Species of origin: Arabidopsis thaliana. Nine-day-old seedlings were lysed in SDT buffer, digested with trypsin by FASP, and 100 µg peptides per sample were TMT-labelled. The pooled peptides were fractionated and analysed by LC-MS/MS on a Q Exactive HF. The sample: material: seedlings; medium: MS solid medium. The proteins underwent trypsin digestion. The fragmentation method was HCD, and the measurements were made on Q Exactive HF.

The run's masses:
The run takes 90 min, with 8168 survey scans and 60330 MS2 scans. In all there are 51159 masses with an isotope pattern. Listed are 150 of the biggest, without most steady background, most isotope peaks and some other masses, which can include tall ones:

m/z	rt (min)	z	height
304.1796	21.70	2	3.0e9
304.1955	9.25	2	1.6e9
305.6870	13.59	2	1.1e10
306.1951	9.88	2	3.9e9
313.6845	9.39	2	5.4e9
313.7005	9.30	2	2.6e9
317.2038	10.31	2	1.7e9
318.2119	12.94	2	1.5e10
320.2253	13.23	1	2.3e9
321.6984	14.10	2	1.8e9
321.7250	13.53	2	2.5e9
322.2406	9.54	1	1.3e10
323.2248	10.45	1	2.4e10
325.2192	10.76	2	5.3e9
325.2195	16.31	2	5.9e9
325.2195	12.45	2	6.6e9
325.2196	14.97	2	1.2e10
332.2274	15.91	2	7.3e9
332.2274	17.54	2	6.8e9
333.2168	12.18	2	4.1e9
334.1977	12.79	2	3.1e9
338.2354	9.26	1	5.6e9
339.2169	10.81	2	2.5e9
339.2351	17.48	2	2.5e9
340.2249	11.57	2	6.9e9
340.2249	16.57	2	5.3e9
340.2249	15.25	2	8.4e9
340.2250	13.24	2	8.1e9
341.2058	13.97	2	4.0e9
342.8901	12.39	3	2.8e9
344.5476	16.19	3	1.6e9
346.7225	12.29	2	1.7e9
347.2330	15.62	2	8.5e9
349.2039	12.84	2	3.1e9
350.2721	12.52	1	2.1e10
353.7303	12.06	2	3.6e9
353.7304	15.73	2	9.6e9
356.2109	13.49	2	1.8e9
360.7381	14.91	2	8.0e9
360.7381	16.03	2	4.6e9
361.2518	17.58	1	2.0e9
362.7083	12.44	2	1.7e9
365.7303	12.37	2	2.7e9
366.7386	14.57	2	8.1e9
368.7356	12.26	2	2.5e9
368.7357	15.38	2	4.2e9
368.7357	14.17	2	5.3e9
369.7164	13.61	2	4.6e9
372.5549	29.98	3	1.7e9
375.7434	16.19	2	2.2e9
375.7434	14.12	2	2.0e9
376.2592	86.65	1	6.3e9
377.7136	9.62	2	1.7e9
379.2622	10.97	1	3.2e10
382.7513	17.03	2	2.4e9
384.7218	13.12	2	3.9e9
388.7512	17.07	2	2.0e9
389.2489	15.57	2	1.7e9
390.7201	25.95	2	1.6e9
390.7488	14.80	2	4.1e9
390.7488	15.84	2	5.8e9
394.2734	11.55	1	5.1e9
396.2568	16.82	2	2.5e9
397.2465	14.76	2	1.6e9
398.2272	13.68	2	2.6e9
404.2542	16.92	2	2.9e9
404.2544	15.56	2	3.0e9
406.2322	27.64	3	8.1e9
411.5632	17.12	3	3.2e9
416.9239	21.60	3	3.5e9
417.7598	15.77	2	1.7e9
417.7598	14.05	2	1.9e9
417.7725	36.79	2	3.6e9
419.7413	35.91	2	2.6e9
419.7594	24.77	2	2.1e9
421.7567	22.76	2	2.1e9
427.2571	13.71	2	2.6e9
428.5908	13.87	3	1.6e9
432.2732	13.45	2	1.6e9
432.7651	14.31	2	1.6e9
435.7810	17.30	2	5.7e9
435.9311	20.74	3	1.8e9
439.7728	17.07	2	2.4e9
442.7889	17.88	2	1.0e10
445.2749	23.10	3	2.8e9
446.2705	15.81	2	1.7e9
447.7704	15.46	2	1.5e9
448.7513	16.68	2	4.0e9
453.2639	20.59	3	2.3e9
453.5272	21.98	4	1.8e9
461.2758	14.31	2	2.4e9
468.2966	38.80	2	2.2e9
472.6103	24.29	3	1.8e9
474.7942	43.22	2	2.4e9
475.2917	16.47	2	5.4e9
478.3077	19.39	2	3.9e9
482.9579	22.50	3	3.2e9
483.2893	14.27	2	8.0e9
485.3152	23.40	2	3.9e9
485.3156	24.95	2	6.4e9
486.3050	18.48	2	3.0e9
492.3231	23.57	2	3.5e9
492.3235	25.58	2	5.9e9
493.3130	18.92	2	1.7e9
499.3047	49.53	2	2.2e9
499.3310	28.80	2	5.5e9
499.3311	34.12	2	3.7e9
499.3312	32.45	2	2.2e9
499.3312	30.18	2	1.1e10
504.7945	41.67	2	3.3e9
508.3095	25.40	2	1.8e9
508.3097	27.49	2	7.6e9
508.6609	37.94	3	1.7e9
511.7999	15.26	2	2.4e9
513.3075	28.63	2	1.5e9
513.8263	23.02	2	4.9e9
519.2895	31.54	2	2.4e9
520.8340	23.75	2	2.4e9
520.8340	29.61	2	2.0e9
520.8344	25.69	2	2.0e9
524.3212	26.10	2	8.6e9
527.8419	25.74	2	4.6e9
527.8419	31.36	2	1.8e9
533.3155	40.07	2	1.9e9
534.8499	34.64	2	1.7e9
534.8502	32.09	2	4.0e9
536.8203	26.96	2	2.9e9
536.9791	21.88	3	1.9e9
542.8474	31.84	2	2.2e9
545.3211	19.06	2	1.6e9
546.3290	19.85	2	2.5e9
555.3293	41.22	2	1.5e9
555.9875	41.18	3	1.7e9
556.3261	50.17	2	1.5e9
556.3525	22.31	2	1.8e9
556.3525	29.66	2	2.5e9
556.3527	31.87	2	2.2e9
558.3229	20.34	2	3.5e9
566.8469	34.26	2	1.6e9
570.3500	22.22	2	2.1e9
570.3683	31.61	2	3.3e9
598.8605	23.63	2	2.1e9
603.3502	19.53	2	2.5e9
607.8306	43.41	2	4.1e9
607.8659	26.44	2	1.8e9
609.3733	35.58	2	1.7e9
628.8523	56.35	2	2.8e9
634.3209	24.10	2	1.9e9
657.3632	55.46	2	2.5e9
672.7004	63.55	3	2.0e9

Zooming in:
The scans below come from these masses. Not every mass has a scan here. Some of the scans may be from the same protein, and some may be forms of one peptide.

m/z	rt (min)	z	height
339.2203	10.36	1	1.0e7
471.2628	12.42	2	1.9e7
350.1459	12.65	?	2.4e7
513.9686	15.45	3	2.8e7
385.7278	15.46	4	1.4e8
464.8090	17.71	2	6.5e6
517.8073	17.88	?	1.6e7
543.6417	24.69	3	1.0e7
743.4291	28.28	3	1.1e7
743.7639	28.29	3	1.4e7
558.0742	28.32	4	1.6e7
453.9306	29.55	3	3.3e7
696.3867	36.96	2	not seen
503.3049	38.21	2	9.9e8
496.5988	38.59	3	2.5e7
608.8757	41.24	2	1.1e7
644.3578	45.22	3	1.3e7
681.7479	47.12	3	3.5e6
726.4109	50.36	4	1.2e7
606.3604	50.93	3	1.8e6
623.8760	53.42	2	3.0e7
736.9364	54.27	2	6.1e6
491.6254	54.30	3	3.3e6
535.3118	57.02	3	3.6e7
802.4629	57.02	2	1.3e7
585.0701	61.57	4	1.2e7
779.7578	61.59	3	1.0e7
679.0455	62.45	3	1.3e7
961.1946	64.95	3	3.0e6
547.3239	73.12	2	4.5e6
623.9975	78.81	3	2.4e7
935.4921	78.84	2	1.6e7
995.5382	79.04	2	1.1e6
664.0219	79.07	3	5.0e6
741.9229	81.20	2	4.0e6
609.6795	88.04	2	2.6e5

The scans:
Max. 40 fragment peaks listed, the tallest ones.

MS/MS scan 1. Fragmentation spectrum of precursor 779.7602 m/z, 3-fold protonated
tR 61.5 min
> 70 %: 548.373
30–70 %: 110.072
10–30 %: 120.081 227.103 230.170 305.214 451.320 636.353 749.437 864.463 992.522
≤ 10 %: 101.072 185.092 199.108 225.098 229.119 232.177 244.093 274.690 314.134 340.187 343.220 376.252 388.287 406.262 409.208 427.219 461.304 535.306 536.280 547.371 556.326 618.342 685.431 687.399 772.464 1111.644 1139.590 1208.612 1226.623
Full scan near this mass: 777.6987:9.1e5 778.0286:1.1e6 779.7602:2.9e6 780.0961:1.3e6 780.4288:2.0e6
Annotation:
  451.320 y1
  548.373 y2
  274.690 y2++
  685.431 y3
  343.220 y3++
  772.464 y4
  1111.644 y7
  556.326 y7++
  406.262 b1
  535.306 b2
  636.353 b3
  749.437 b4
  864.463 b5
  992.522 b6
  1139.590 b7
  1226.623 b8
  618.342 b3-H2O
  1208.612 b8-H2O
  185.092 int SP
  199.108 int PE-CO
  225.098 int SH
  227.103 int PE
  229.119 int LD
  244.093 int DQ
  314.134 int SPE
  340.187 int PEL
  427.219 int SPEL
  101.072 immonium Q
  110.072 immonium H
  120.081 immonium F
  305.214 tag ion
Candidates, best first:
  [TMTpro]-TETLDQFSPELSHPK[TMTpro], probability 99%
From: Low-temperature-induced 78 kDa protein (RD29A, Q06738)

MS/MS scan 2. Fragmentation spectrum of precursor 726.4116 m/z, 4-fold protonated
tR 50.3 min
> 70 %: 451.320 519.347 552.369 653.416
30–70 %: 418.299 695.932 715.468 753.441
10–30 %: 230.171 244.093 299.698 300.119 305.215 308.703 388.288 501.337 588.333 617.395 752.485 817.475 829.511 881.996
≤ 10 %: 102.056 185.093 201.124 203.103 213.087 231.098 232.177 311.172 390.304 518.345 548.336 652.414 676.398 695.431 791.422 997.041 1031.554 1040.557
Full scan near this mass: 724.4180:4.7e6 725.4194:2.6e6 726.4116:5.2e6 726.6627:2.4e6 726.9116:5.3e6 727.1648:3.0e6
Annotation:
  451.320 y1
  552.369 y2
  653.416 y3
  752.485 y4
  418.299 b1
  519.347 b2
  715.468 b4
  829.511 b5
  695.932 b7++
  753.441 b8++
  817.475 b9++
  881.996 b10++
  997.041 b12++
  1040.557 b13++
  501.337 b2-H2O
  1031.554 b13-H2O++
  390.304 a1
  185.093 int TT-H2O
  201.124 int VT
  203.103 int TT
  213.087 int ET-H2O
  231.098 int ET
  244.093 int NE
  311.172 int PVN
  548.336 int K[TMTpro]D
  676.398 int NEK[TMTpro]
  791.422 int NEK[TMTpro]D
  102.056 immonium E
  305.215 tag ion
Candidates, best first:
  [TMTpro]-LTPVNEK[TMTpro]DQETESAVTTK[TMTpro], probability 99%
From: Low-temperature-induced 78 kDa protein (RD29A, Q06738)

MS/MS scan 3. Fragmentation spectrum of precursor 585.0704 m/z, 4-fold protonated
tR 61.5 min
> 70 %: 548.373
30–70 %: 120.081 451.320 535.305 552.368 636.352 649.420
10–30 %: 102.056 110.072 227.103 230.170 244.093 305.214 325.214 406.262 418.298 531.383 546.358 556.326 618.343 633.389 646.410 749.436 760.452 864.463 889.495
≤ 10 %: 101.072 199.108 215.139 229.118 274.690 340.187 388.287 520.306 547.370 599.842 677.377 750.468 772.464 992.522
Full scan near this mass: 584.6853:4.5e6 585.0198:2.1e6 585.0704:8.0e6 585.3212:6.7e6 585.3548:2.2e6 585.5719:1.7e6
The same neutral mass as scan 1, in a different charge state and at about the same time. Shared peaks include that scan's b4, b5, b6, y1, y2, y2++, y4 and y7++.
Annotation:
  451.320 y1
  548.373 y2
  274.690 y2++
  772.464 y4
  556.326 y7++
  599.842 y8++
  406.262 b1
  535.305 b2
  636.352 b3
  749.436 b4
  864.463 b5
  992.522 b6
  618.343 b3-H2O
  199.108 int PE-CO
  215.139 int TL
  227.103 int PE
  229.118 int LD
  244.093 int DQ
  340.187 int PEL
  101.072 immonium Q
  102.056 immonium E
  110.072 immonium H
  120.081 immonium F
  305.214 tag ion
Candidates, best first:
  [TMTpro]-TETLDQFSPELSHPK[TMTpro], probability 99%
From: Low-temperature-induced 78 kDa protein (RD29A, Q06738)

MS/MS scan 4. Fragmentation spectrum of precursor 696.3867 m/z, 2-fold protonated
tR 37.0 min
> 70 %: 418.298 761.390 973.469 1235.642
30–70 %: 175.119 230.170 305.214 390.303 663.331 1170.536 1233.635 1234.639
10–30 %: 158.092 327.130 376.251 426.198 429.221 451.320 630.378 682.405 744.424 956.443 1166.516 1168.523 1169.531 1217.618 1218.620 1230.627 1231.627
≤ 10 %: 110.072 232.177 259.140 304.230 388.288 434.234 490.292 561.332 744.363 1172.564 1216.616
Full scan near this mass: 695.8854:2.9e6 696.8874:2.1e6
Annotation:
  175.119 y1
  434.234 y4
  761.390 y7
  973.469 y9
  418.298 b1
  630.378 b3
  744.424 b4
  158.092 y1-NH3
  259.140 y2-NH3
  744.363 y7-NH3
  956.443 y9-NH3
  390.303 a1
  327.130 int PDN
  426.198 int PDNV
  305.214 tag ion
Candidates, best first:
  [TMTpro]-IPDNVNSATR as its M+1 isotope, probability 99%
From: Probable inactive receptor kinase At3g02880 (At3g02880, Q9M8T0) (or a close relative)

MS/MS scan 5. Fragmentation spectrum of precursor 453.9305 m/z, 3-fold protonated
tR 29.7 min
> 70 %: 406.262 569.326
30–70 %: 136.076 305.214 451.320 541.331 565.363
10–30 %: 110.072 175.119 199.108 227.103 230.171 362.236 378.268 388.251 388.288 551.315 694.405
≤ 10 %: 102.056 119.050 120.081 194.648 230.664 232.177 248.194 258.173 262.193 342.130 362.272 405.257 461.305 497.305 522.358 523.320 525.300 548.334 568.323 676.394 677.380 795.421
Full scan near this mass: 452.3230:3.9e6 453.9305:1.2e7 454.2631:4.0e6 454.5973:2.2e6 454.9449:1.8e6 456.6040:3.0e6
Annotation: nothing assigned
Candidates, best first: no confident match

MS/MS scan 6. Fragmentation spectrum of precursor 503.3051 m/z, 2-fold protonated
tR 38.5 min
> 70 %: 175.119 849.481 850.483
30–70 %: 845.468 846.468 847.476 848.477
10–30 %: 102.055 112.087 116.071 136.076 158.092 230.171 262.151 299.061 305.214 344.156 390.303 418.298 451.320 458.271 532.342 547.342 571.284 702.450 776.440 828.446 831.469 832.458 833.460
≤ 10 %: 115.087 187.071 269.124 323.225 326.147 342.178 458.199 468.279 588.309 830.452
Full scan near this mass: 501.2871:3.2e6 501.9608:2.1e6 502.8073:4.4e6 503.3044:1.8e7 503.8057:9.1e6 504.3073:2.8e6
Annotation:
  175.119 y1
  588.309 y6
  418.298 b1
  702.450 b5
  158.092 y1-NH3
  344.156 y3-NH3
  458.199 y5-NH3
  571.284 y6-NH3
  390.303 a1
  102.055 immonium E
  112.087 immonium R-NH3
  305.214 tag ion
Candidates, best first:
  [TMTpro]-LLGGGER, probability 65%
From: 5'-deoxynucleotidase (C24_LOCUS8611, A0A5S9X0Z0), if the peptide is right

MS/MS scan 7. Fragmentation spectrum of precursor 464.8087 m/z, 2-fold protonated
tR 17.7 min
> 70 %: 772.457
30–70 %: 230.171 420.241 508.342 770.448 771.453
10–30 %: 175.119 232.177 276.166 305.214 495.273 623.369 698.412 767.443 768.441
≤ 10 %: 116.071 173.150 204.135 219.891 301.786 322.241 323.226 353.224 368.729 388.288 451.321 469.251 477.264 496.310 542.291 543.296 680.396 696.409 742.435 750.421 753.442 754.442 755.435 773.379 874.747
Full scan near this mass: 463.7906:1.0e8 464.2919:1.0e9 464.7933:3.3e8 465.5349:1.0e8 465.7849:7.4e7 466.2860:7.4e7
Annotation: nothing assigned
Candidates, best first: no confident match

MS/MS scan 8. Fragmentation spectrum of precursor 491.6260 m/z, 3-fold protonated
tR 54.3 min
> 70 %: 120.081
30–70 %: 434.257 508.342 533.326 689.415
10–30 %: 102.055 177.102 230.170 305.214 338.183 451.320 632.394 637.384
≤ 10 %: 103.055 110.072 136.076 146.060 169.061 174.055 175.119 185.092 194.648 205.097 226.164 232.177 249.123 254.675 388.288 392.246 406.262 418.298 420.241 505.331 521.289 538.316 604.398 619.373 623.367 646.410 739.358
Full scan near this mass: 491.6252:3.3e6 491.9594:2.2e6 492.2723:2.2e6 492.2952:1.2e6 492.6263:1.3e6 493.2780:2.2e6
Annotation:
  451.320 y1
  226.164 y1++
  508.342 y2
  254.675 y2++
  637.384 y3
  434.257 b1
  533.326 b2
  632.394 b3
  689.415 b4
  619.373 y3-H2O
  406.262 a1
  505.331 a2
  604.398 a3
  177.102 int GF-CO
  205.097 int GF
  102.055 immonium E
  120.081 immonium F
  305.214 tag ion
Candidates, best first:
  [TMTpro]-EVVGFEGK[TMTpro], probability 99%
From: GDP-L-fucose synthase 1 (GER1, O49213)

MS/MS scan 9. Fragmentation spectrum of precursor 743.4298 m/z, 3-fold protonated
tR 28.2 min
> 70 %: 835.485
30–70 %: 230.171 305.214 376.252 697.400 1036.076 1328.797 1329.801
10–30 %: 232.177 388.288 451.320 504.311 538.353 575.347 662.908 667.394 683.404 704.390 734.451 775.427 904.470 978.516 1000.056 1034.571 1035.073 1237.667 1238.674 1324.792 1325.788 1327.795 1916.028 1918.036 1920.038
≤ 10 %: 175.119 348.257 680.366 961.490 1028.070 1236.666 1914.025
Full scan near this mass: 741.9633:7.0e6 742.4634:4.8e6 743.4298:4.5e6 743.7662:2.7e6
Annotation:
  451.320 y1
  538.353 y2
  667.394 y3
  835.485 y5
  662.908 y7++
  376.252 b1
  504.311 b2
  575.347 b3
  704.390 b4
  775.427 b5
  904.470 b6
  961.490 b7
  697.400 b8++
  348.257 a1
  305.214 tag ion
Candidates, best first:
  [TMTpro]-AQAEAEGK[TMTpro]PAESK[TMTpro], probability 99%
From: Large ribosomal subunit protein eL8y (RPL7AB, Q9LZH9)

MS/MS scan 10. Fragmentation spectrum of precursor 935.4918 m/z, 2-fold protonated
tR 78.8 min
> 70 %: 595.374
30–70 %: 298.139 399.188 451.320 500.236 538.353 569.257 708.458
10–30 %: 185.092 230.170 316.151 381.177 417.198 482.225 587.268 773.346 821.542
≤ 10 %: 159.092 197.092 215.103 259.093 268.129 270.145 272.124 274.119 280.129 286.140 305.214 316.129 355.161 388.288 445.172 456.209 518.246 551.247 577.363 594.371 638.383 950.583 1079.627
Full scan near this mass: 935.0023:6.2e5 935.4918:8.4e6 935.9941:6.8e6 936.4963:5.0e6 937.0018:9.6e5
Annotation:
  451.320 y1
  538.353 y2
  595.374 y3
  708.458 y4
  821.542 y5
  950.583 y6
  1079.627 y7
  215.103 b2
  316.151 b3
  417.198 b4
  518.246 b5
  577.363 y3-H2O
  197.092 b2-H2O
  298.139 b3-H2O
  399.188 b4-H2O
  500.236 b5-H2O
  587.268 b6-H2O
  773.346 b7-H2O
  259.093 int EE
  274.119 int SW
  316.129 int WE
  445.172 int WEE
  159.092 immonium W
  305.214 tag ion
Candidates, best first:
  [Acetyl]-ATTTTSWEELLGSK[TMTpro], probability 99%
From: Phospholipase A1-IIdelta (At2g42690, Q9SJI7)

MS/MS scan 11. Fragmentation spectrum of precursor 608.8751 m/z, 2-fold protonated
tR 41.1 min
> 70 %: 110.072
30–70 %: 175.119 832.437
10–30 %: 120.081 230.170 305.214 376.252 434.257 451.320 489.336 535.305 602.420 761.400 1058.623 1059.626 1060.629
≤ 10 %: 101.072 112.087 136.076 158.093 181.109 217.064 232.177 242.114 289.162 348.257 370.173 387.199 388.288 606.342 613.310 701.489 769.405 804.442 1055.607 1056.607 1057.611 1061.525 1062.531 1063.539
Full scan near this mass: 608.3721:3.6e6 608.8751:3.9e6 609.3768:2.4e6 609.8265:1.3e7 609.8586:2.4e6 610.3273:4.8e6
Annotation:
  175.119 y1
  387.199 y3
  376.252 b1
  489.336 b2
  602.420 b3
  701.489 b4
  158.093 y1-NH3
  370.173 y3-NH3
  348.257 a1
  101.072 immonium Q
  112.087 immonium R-NH3
  305.214 tag ion
Candidates, best first:
  [TMTpro]-AIIVQPDR as its M+1 isotope, probability 99%
From: Pyruvate decarboxylase 2 (PDC2, Q9FFT4)

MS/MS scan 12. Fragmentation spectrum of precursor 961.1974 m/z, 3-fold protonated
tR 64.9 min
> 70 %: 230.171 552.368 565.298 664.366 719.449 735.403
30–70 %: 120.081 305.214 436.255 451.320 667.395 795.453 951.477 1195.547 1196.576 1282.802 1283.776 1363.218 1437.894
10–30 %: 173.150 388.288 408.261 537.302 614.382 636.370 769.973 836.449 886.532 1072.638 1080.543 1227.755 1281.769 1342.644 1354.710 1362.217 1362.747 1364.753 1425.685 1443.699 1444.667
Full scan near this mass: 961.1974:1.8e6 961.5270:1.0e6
Annotation: nothing assigned
Candidates, best first: unassigned
Part of the spectrum fits: [TMTpro]-MEVATDEDFTPIK[TMTpro]QDTK[TMTpro], 3+, precursor 960.85. Ions: y1 451.320, y2 552.368, b2 565.298, b3 664.366, y3 667.395, b4 735.403, y4 795.453, b5 836.449, b6 951.477, b8 1195.547, y5 1227.755, y7 1437.894

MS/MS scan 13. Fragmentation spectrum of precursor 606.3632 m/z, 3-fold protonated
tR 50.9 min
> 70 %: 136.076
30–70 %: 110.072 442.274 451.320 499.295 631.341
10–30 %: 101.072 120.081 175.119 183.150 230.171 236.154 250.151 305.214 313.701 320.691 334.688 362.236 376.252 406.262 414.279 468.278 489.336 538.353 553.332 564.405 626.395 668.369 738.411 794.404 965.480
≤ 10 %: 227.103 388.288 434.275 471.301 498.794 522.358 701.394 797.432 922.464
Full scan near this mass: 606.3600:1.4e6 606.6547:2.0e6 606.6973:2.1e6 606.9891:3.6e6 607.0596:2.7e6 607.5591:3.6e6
Annotation:
  451.320 y1
  522.358 y2
  376.252 b1
  489.336 b2
  626.395 b3
  313.701 b3++
  434.275 b5++
  498.794 b6++
  101.072 immonium Q
  110.072 immonium H
  305.214 tag ion
Candidates, best first:
  [TMTpro]-ALHLQEVEAAK[TMTpro], probability 99%
From: Myosin-14 (XI-H, F4JM19)

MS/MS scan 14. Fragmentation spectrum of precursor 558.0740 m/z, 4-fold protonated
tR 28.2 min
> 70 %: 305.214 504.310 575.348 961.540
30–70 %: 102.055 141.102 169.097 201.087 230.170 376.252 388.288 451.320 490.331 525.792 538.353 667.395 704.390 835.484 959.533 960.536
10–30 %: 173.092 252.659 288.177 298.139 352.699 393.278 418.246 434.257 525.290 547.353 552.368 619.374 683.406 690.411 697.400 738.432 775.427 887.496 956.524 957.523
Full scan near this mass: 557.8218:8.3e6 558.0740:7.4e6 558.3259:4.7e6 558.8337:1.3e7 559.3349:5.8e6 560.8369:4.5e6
Annotation:
  451.320 y1
  538.353 y2
  667.395 y3
  738.432 y4
  835.484 y5
  418.246 y5++
  376.252 b1
  504.310 b2
  575.348 b3
  704.390 b4
  775.427 b5
  697.400 b8++
  547.353 a3
  141.102 int PA-CO
  169.097 int PA
  173.092 int AE-CO
  201.087 int AE
  298.139 int PAE
  490.331 int GK[TMTpro]
  619.374 int EGK[TMTpro]
  690.411 int AEGK[TMTpro]
  102.055 immonium E
  305.214 tag ion
Candidates, best first:
  [TMTpro]-AQAEAEGK[TMTpro]PAESK[TMTpro] as its M+1 isotope, probability 99%
From: Large ribosomal subunit protein eL8y (RPL7AB, Q9LZH9)

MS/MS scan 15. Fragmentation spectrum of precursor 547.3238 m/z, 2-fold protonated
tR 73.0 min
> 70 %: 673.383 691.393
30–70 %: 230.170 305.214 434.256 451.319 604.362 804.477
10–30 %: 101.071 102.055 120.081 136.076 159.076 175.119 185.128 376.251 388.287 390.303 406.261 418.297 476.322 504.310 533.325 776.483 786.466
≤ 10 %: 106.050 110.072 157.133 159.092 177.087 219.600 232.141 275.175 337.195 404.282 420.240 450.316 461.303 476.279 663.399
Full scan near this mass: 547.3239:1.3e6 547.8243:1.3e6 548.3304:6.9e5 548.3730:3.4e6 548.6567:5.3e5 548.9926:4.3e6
Annotation:
  106.050 y1
  177.087 y2
  434.256 b1
  533.325 b2
  604.362 b3
  691.393 b4
  804.477 b5
  159.076 y2-H2O
  673.383 b4-H2O
  786.466 b5-H2O
  406.261 a1
  663.399 a4
  776.483 a5
  157.133 int LA-CO
  185.128 int LA
  102.055 immonium E
  305.214 tag ion
Candidates, best first:
  [TMTpro]-EVASLLAS, probability 95%
From: Spermine synthase (SPMS, Q94BN2)

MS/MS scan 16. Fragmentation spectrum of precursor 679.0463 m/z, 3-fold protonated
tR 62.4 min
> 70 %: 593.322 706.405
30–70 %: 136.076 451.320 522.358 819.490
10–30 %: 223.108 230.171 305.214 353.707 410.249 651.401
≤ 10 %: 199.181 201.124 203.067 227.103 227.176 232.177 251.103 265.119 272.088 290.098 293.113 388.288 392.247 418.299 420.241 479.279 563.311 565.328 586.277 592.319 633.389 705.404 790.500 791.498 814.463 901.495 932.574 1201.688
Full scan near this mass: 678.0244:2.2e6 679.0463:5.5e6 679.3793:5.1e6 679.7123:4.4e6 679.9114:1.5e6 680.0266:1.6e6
Annotation:
  451.320 y1
  522.358 y2
  651.401 y3
  814.463 y4
  901.495 y5
  392.247 b1
  479.279 b2
  593.322 b3
  706.405 b4
  819.490 b5
  932.574 b6
  633.389 y3-H2O
  565.328 a3
  791.498 a5
  199.181 int IL-CO
  201.124 int LS
  203.067 int SD
  223.108 int SY-CO
  227.176 int IL
  251.103 int SY
  265.119 int YE-CO
  272.088 int SDS-H2O
  290.098 int SDS
  293.113 int YE
  136.076 immonium Y
  305.214 tag ion
Candidates, best first:
  [TMTpro]-SSNILLSDSYEAK[TMTpro], probability 99%
From: Probable inactive receptor kinase At3g02880 (At3g02880, Q9M8T0)

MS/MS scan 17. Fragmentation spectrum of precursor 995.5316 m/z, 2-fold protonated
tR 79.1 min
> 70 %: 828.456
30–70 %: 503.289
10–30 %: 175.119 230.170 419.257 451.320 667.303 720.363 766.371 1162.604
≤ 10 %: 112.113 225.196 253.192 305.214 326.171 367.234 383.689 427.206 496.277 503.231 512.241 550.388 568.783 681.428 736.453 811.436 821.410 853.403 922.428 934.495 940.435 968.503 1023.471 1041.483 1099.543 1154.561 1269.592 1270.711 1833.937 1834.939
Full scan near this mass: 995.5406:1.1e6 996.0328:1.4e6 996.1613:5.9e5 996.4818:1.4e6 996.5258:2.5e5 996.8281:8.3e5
Annotation:
  175.119 y1
  503.289 y4
  828.456 y7
  419.257 b1
  720.363 b3
  821.410 b4
  934.495 b5
  1162.604 b7
  811.436 y7-NH3
  326.171 int LDP
  305.214 tag ion
Candidates, best first:
  [TMTpro]-NWDTILDPLDQSLR, probability 99%
From: Phospholipase A1-IIdelta (At2g42690, Q9SJI7)
Probable second peptide in the scan: [TMTpro]-C[Carbamidomethyl]SDVSSTIDSSLTMVMGDDMVK[TMTpro], 3+, precursor 996.15. Ions: y1 451.320, y2 550.388, b3 667.303, y3 681.428, b4 766.371, b5 853.403, b6 940.435, y6 968.503, b7 1041.483, y7 1099.543, b8 1154.561, b9 1269.592

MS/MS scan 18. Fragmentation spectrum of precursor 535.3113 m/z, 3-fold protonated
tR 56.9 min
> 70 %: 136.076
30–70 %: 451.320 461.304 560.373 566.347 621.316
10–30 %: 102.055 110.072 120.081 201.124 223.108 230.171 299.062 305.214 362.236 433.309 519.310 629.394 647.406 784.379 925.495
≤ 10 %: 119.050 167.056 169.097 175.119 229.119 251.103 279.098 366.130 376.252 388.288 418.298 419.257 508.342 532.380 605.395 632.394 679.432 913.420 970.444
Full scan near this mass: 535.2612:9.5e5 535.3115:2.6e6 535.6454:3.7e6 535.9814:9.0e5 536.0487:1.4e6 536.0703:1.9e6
Annotation:
  451.320 y1
  566.347 y2
  679.432 y3
  362.236 b1
  461.304 b2
  560.373 b3
  647.406 b4
  925.495 b6
  629.394 b4-H2O
  433.309 a2
  532.380 a3
  201.124 int DL-CO
  223.108 int SY-CO
  229.119 int DL
  251.103 int SY
  279.098 int YD
  366.130 int SYD
  136.076 immonium Y
  305.214 tag ion
Candidates, best first:
  [TMTpro]-GVVSYDLDK[TMTpro], probability 99%
From: hypothetical protein (AT9943_LOCUS164, A0A7G2DN53)

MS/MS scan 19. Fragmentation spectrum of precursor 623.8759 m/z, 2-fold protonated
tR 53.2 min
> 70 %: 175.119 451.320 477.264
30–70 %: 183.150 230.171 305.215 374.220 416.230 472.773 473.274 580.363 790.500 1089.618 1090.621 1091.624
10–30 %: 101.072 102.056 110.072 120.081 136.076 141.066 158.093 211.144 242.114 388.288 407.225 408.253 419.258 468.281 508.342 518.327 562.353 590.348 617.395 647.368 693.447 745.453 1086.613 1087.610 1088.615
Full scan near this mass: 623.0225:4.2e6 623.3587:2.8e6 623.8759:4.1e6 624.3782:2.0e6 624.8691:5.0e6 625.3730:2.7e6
Annotation:
  175.119 y1
  419.258 b1
  518.327 b2
  617.395 b3
  745.453 b4
  158.093 y1-NH3
  101.072 immonium Q
  305.215 tag ion
Candidates, best first:
  [TMTpro]-NVVQVLDR, probability 90%
From: ABC transporter I family member 21 (ABCI21, Q9XF19)

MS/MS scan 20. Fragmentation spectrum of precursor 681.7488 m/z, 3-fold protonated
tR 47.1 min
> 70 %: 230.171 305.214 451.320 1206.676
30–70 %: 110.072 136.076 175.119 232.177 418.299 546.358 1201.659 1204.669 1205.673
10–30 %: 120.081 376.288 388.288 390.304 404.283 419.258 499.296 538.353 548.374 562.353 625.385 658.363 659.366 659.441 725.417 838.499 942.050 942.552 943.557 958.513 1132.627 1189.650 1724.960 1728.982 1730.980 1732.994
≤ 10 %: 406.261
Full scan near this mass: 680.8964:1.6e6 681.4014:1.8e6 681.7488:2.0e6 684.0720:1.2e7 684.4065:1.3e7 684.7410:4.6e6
Annotation:
  451.320 y1
  418.299 b1
  546.358 b2
  659.441 b3
  562.353 y4-H2O++
  390.304 a1
  305.214 tag ion
Candidates, best first:
  [TMTpro]-LQIGGEEEK[TMTpro]K[TMTpro], probability 90%
From: Low-temperature-induced 78 kDa protein (RD29A, Q06738)

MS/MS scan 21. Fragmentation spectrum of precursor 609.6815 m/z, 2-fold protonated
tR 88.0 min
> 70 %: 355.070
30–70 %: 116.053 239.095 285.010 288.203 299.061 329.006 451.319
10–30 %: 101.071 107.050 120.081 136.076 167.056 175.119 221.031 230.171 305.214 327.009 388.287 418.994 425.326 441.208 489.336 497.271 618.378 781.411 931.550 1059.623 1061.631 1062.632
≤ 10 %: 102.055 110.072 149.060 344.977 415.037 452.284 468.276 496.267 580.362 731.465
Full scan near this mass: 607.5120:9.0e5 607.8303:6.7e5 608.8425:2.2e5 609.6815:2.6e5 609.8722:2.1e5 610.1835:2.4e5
Annotation: nothing assigned
Candidates, best first: none found

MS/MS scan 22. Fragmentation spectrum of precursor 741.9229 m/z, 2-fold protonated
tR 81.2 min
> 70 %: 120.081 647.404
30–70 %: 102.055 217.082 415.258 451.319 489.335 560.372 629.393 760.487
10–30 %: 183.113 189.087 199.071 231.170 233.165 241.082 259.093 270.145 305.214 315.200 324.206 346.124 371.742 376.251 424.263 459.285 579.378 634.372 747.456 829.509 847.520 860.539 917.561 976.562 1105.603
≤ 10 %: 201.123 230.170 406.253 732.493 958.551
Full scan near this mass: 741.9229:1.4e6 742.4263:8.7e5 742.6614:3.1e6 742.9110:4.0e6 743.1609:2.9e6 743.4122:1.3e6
Annotation:
  231.170 y2
  376.251 b1
  489.335 b2
  560.372 b3
  647.404 b4
  760.487 b5
  847.520 b6
  976.562 b7
  1105.603 b8
  629.393 b4-H2O
  829.509 b6-H2O
  958.551 b7-H2O
  732.493 a5
  183.113 int SI-H2O
  189.087 int SE-CO
  199.071 int SE-H2O
  201.123 int SI
  217.082 int SE
  241.082 int EE-H2O
  259.093 int EE
  346.124 int SEE
  102.055 immonium E
  120.081 immonium F
  305.214 tag ion
Candidates, best first:
  [TMTpro]-AIASISEEFLV, probability 99%
From: GDSL esterase/lipase At5g45950 (At5g45950, Q9FJ41)

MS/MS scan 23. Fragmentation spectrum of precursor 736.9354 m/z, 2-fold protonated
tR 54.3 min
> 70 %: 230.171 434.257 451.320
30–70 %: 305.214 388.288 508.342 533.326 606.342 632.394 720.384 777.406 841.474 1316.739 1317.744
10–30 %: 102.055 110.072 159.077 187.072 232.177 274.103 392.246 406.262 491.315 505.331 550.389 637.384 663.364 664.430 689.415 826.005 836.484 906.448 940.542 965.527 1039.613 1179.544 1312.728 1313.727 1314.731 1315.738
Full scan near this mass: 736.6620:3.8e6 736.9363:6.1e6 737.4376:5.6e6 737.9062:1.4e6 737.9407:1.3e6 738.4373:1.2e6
The same neutral mass as scan 8, at another charge and at about the same time. Shared peaks include scan 8's b1, b2, b3, b4, y1, y2 and y3.
Annotation:
  451.320 y1
  508.342 y2
  637.384 y3
  841.474 y5
  940.542 y6
  1039.613 y7
  434.257 b1
  533.326 b2
  632.394 b3
  689.415 b4
  836.484 b5
  965.527 b6
  491.315 y2-NH3
  406.262 a1
  505.331 a2
  159.077 int EG-CO
  187.072 int EG
  102.055 immonium E
  305.214 tag ion
Candidates, best first:
  [TMTpro]-EVVGFEGK[TMTpro], probability 99%
From: GDP-L-fucose synthase 1 (GER1, O49213)

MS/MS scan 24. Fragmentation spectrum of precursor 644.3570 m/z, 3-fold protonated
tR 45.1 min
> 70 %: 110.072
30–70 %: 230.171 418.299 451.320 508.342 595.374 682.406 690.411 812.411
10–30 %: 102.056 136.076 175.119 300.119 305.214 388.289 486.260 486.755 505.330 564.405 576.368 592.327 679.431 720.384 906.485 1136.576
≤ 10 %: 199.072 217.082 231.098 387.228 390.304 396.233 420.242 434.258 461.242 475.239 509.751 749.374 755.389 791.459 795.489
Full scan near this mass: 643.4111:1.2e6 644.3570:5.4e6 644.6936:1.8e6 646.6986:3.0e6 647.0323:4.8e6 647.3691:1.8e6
Annotation:
  451.320 y1
  508.342 y2
  595.374 y3
  682.406 y4
  795.489 y5
  418.299 b1
  505.330 b2
  576.368 b3
  690.411 b4
  791.459 b5
  906.485 b6
  1136.576 b8
  390.304 a1
  199.072 int TD-H2O
  217.082 int TD
  231.098 int TE
  102.056 immonium E
  305.214 tag ion
Candidates, best first:
  [TMTpro]-ISANTDTEISSGK[TMTpro], probability 99%
From: MD-2-related lipid recognition domain-containing protein / ML domain-containing protein (At3g11780, F4J7G5)
Probable second peptide in the scan: [TMTpro]-EASYGHSTLDIK[TMTpro], 3+, precursor 643.69. Ions: y2 564.405, b3 592.327, y3 679.431, b4 755.389, b5 812.411

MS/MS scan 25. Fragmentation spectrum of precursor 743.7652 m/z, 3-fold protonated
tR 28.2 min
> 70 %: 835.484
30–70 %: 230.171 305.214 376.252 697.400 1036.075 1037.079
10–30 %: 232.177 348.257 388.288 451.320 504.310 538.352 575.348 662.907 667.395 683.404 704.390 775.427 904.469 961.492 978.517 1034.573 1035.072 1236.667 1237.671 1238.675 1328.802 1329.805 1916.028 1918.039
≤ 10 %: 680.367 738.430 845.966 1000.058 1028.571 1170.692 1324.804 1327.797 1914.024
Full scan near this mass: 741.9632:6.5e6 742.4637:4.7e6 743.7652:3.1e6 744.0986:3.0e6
Annotation:
  451.320 y1
  538.352 y2
  667.395 y3
  738.430 y4
  835.484 y5
  1324.804 y7
  662.907 y7++
  376.252 b1
  504.310 b2
  575.348 b3
  704.390 b4
  775.427 b5
  904.469 b6
  961.492 b7
  697.400 b8++
  845.966 b11++
  348.257 a1
  305.214 tag ion
Candidates, best first:
  [TMTpro]-AQAEAEGK[TMTpro]PAESK[TMTpro] as its M+1 isotope, probability 99%
From: Large ribosomal subunit protein eL8y (RPL7AB, Q9LZH9)

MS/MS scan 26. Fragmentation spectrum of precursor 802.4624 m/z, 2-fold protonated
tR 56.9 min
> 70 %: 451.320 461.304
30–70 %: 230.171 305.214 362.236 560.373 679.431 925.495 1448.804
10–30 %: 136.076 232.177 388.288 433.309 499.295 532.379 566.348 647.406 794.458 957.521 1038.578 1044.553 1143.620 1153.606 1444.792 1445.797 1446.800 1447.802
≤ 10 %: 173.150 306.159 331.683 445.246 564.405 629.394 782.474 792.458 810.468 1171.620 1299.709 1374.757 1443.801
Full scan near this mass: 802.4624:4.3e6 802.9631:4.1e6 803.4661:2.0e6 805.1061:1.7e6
Same neutral mass as scan 18, in a different charge state and at about the same time. Shared peaks include scan 18's b1, b2, b3, b4, b6, y1, y2 and y3.
Annotation:
  451.320 y1
  566.348 y2
  679.431 y3
  794.458 y4
  957.521 y5
  1044.553 y6
  1143.620 y7
  362.236 b1
  461.304 b2
  560.373 b3
  647.406 b4
  810.468 b5
  925.495 b6
  1038.578 b7
  1153.606 b8
  629.394 b4-H2O
  792.458 b5-H2O
  433.309 a2
  532.379 a3
  782.474 a5
  136.076 immonium Y
  305.214 tag ion
Candidates, best first:
  [TMTpro]-GVVSYDLDK[TMTpro], probability 99%
From: hypothetical protein (AT9943_LOCUS164, A0A7G2DN53)

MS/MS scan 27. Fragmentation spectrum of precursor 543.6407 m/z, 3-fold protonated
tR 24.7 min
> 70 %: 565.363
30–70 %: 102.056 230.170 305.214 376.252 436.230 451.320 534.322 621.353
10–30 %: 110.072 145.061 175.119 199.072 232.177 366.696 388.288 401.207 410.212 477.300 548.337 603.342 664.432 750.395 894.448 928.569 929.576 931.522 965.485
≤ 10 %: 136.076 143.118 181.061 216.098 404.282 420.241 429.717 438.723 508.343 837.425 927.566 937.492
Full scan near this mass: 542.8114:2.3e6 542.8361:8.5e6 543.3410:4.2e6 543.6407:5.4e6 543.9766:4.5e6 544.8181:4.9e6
Annotation:
  451.320 y1
  565.363 y2
  664.432 y3
  376.252 b1
  477.300 b2
  534.322 b3
  621.353 b4
  750.395 b5
  837.425 b6
  894.448 b7
  965.485 b8
  548.337 y2-NH3
  603.342 b4-H2O
  937.492 a8
  145.061 int GS
  216.098 int SGA
  102.056 immonium E
  305.214 tag ion
Candidates, best first:
  [TMTpro]-ATGSESGAVNK[TMTpro], probability 99%
From: Probable inactive receptor kinase At3g02880 (At3g02880, Q9M8T0)

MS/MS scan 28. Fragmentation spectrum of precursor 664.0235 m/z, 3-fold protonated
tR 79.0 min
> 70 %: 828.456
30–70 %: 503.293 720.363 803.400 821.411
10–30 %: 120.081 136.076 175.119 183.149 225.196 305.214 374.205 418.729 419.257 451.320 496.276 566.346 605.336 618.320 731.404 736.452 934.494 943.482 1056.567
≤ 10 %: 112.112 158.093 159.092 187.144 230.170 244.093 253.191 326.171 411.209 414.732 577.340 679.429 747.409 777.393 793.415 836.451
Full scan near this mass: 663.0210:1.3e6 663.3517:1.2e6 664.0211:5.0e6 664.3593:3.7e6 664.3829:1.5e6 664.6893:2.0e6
Same neutral mass as scan 17, at another charge and at about the same time. Recurring here: that scan's b1, b3, b4, b5, y1, y4 and y7.
Annotation:
  175.119 y1
  503.293 y4
  618.320 y5
  731.404 y6
  828.456 y7
  414.732 y7++
  943.482 y8
  1056.567 y9
  419.257 b1
  605.336 b2
  720.363 b3
  821.411 b4
  934.494 b5
  158.093 y1-NH3
  803.400 b4-H2O
  577.340 a2
  793.415 a4
  244.093 int DQ
  326.171 int LDP
  159.092 immonium W
  305.214 tag ion
Candidates, best first:
  [TMTpro]-NWDTILDPLDQSLR, probability 99%
From: Phospholipase A1-IIdelta (At2g42690, Q9SJI7)

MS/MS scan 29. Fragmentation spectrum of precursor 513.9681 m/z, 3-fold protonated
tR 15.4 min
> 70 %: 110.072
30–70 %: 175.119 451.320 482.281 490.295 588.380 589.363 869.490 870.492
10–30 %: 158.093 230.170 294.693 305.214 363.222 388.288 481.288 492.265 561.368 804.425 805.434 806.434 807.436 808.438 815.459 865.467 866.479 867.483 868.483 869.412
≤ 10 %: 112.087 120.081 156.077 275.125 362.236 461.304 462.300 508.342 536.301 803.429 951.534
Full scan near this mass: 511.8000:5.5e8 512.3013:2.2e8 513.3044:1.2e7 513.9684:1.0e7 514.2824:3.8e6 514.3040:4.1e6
Annotation:
  451.320 y1
  588.380 y2
  294.693 y2++
  363.222 y3++
  951.534 y5
  362.236 b1
  490.295 b2
  589.363 b3
  815.459 b5
  462.300 a2
  561.368 a3
  275.125 int HH
  110.072 immonium H
  305.214 tag ion
Candidates, best first:
  [TMTpro]-GQVPEHHK[TMTpro], probability 99%
From: Pyruvate decarboxylase 2 (PDC2, Q9FFT4)

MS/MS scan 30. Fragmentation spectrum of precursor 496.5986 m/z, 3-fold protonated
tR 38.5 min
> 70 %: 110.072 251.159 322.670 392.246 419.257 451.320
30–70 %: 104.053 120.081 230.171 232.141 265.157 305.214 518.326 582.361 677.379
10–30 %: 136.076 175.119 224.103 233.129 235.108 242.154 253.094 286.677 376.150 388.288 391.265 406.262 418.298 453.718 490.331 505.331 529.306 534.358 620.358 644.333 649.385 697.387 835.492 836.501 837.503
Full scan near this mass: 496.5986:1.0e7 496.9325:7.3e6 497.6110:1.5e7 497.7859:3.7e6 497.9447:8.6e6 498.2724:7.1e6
Annotation:
  451.320 y1
  582.361 y2
  697.387 y3
  392.246 b1
  529.306 b2
  265.157 b2++
  644.333 b3
  322.670 b3++
  453.718 b5++
  253.094 int HD
  104.053 immonium M
  110.072 immonium H
  120.081 immonium F
  305.214 tag ion
Candidates, best first:
  [TMTpro]-SHDFDMK[TMTpro], probability 99%
From: Low-temperature-induced 78 kDa protein (RD29A, Q06738)

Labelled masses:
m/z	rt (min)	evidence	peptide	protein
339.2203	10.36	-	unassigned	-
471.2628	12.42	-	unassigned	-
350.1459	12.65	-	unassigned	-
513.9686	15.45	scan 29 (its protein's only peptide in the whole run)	[TMTpro]-GQVPEHHK[TMTpro]	PDC2 (rests on one peptide)
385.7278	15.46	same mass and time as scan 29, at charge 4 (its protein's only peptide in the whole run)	[TMTpro]-GQVPEHHK[TMTpro]	PDC2 (rests on one peptide)
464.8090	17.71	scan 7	unassigned	-
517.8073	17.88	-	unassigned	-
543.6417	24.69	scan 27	[TMTpro]-ATGSESGAVNK[TMTpro]	At3g02880
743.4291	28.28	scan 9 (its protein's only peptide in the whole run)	[TMTpro]-AQAEAEGK[TMTpro]PAESK[TMTpro]	RPL7AB (rests on one peptide)
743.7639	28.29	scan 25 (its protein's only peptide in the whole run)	[TMTpro]-AQAEAEGK[TMTpro]PAESK[TMTpro] as its M+1 isotope	RPL7AB (rests on one peptide)
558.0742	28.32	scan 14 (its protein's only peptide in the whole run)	[TMTpro]-AQAEAEGK[TMTpro]PAESK[TMTpro] as its M+1 isotope	RPL7AB (rests on one peptide)
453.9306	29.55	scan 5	unassigned	-
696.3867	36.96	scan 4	[TMTpro]-IPDNVNSATR as its M+1 isotope	At3g02880 (or a close relative)
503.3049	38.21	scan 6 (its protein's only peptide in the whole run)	[TMTpro]-LLGGGER (uncertain)	5'-deoxynucleotidase (A0A5S9X0Z0), if the peptide is right (rests on one peptide)
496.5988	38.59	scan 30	[TMTpro]-SHDFDMK[TMTpro]	RD29A
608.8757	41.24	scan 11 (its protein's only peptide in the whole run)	[TMTpro]-AIIVQPDR as its M+1 isotope	PDC2 (rests on one peptide)
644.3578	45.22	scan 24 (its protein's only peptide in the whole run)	[TMTpro]-ISANTDTEISSGK[TMTpro]	MD-2-related lipid recognition domain-containing protein / ML domain-containing protein (F4J7G5) (rests on one peptide)
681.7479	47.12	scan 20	[TMTpro]-LQIGGEEEK[TMTpro]K[TMTpro]	RD29A
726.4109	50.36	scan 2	[TMTpro]-LTPVNEK[TMTpro]DQETESAVTTK[TMTpro]	RD29A
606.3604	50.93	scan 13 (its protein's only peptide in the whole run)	[TMTpro]-ALHLQEVEAAK[TMTpro]	XI-H (rests on one peptide)
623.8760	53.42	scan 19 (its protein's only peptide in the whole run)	[TMTpro]-NVVQVLDR	ABCI21 (rests on one peptide)
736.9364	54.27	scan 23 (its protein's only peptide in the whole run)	[TMTpro]-EVVGFEGK[TMTpro]	GER1 (rests on one peptide)
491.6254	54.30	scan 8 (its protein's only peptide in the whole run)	[TMTpro]-EVVGFEGK[TMTpro]	GER1 (rests on one peptide)
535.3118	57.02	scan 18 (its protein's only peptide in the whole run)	[TMTpro]-GVVSYDLDK[TMTpro]	hypothetical protein (A0A7G2DN53) (rests on one peptide)
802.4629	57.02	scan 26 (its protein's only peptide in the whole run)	[TMTpro]-GVVSYDLDK[TMTpro]	hypothetical protein (A0A7G2DN53) (rests on one peptide)
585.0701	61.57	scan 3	[TMTpro]-TETLDQFSPELSHPK[TMTpro]	RD29A
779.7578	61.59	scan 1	[TMTpro]-TETLDQFSPELSHPK[TMTpro]	RD29A
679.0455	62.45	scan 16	[TMTpro]-SSNILLSDSYEAK[TMTpro]	At3g02880
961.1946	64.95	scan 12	unassigned	-
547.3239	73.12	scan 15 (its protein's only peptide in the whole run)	[TMTpro]-EVASLLAS	SPMS (rests on one peptide)
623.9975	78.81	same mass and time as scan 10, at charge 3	[Acetyl]-ATTTTSWEELLGSK[TMTpro]	At2g42690
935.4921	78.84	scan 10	[Acetyl]-ATTTTSWEELLGSK[TMTpro]	At2g42690
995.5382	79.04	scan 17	[TMTpro]-NWDTILDPLDQSLR	At2g42690
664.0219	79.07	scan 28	[TMTpro]-NWDTILDPLDQSLR	At2g42690
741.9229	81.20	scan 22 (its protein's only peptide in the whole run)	[TMTpro]-AIASISEEFLV	At5g45950 (rests on one peptide)
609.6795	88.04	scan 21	unassigned	-

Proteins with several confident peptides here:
- Scans 1, 2, 3, 20 and 30: 4 peptides of Low-temperature-induced 78 kDa protein (RD29A, Q06738). These scans cover residues 322-328, 464-478, 536-553 and 600-609 of its 710 residues.
- Scans 4, 16 and 27: 3 peptides of Probable inactive receptor kinase At3g02880 (At3g02880, Q9M8T0). These scans cover residues 154-163, 316-326 and 473-485 of its 627 residues. 1 of the peptides could also come from a close relative.
- Scans 10, 17 and 28: 2 peptides of Phospholipase A1-IIdelta (At2g42690, Q9SJI7). These scans cover residues 2-29 of its 412 residues.
- Scans 11 and 29: 2 peptides of Pyruvate decarboxylase 2 (PDC2, Q9FFT4). These scans cover residues 292-299 and 348-355 of its 607 residues.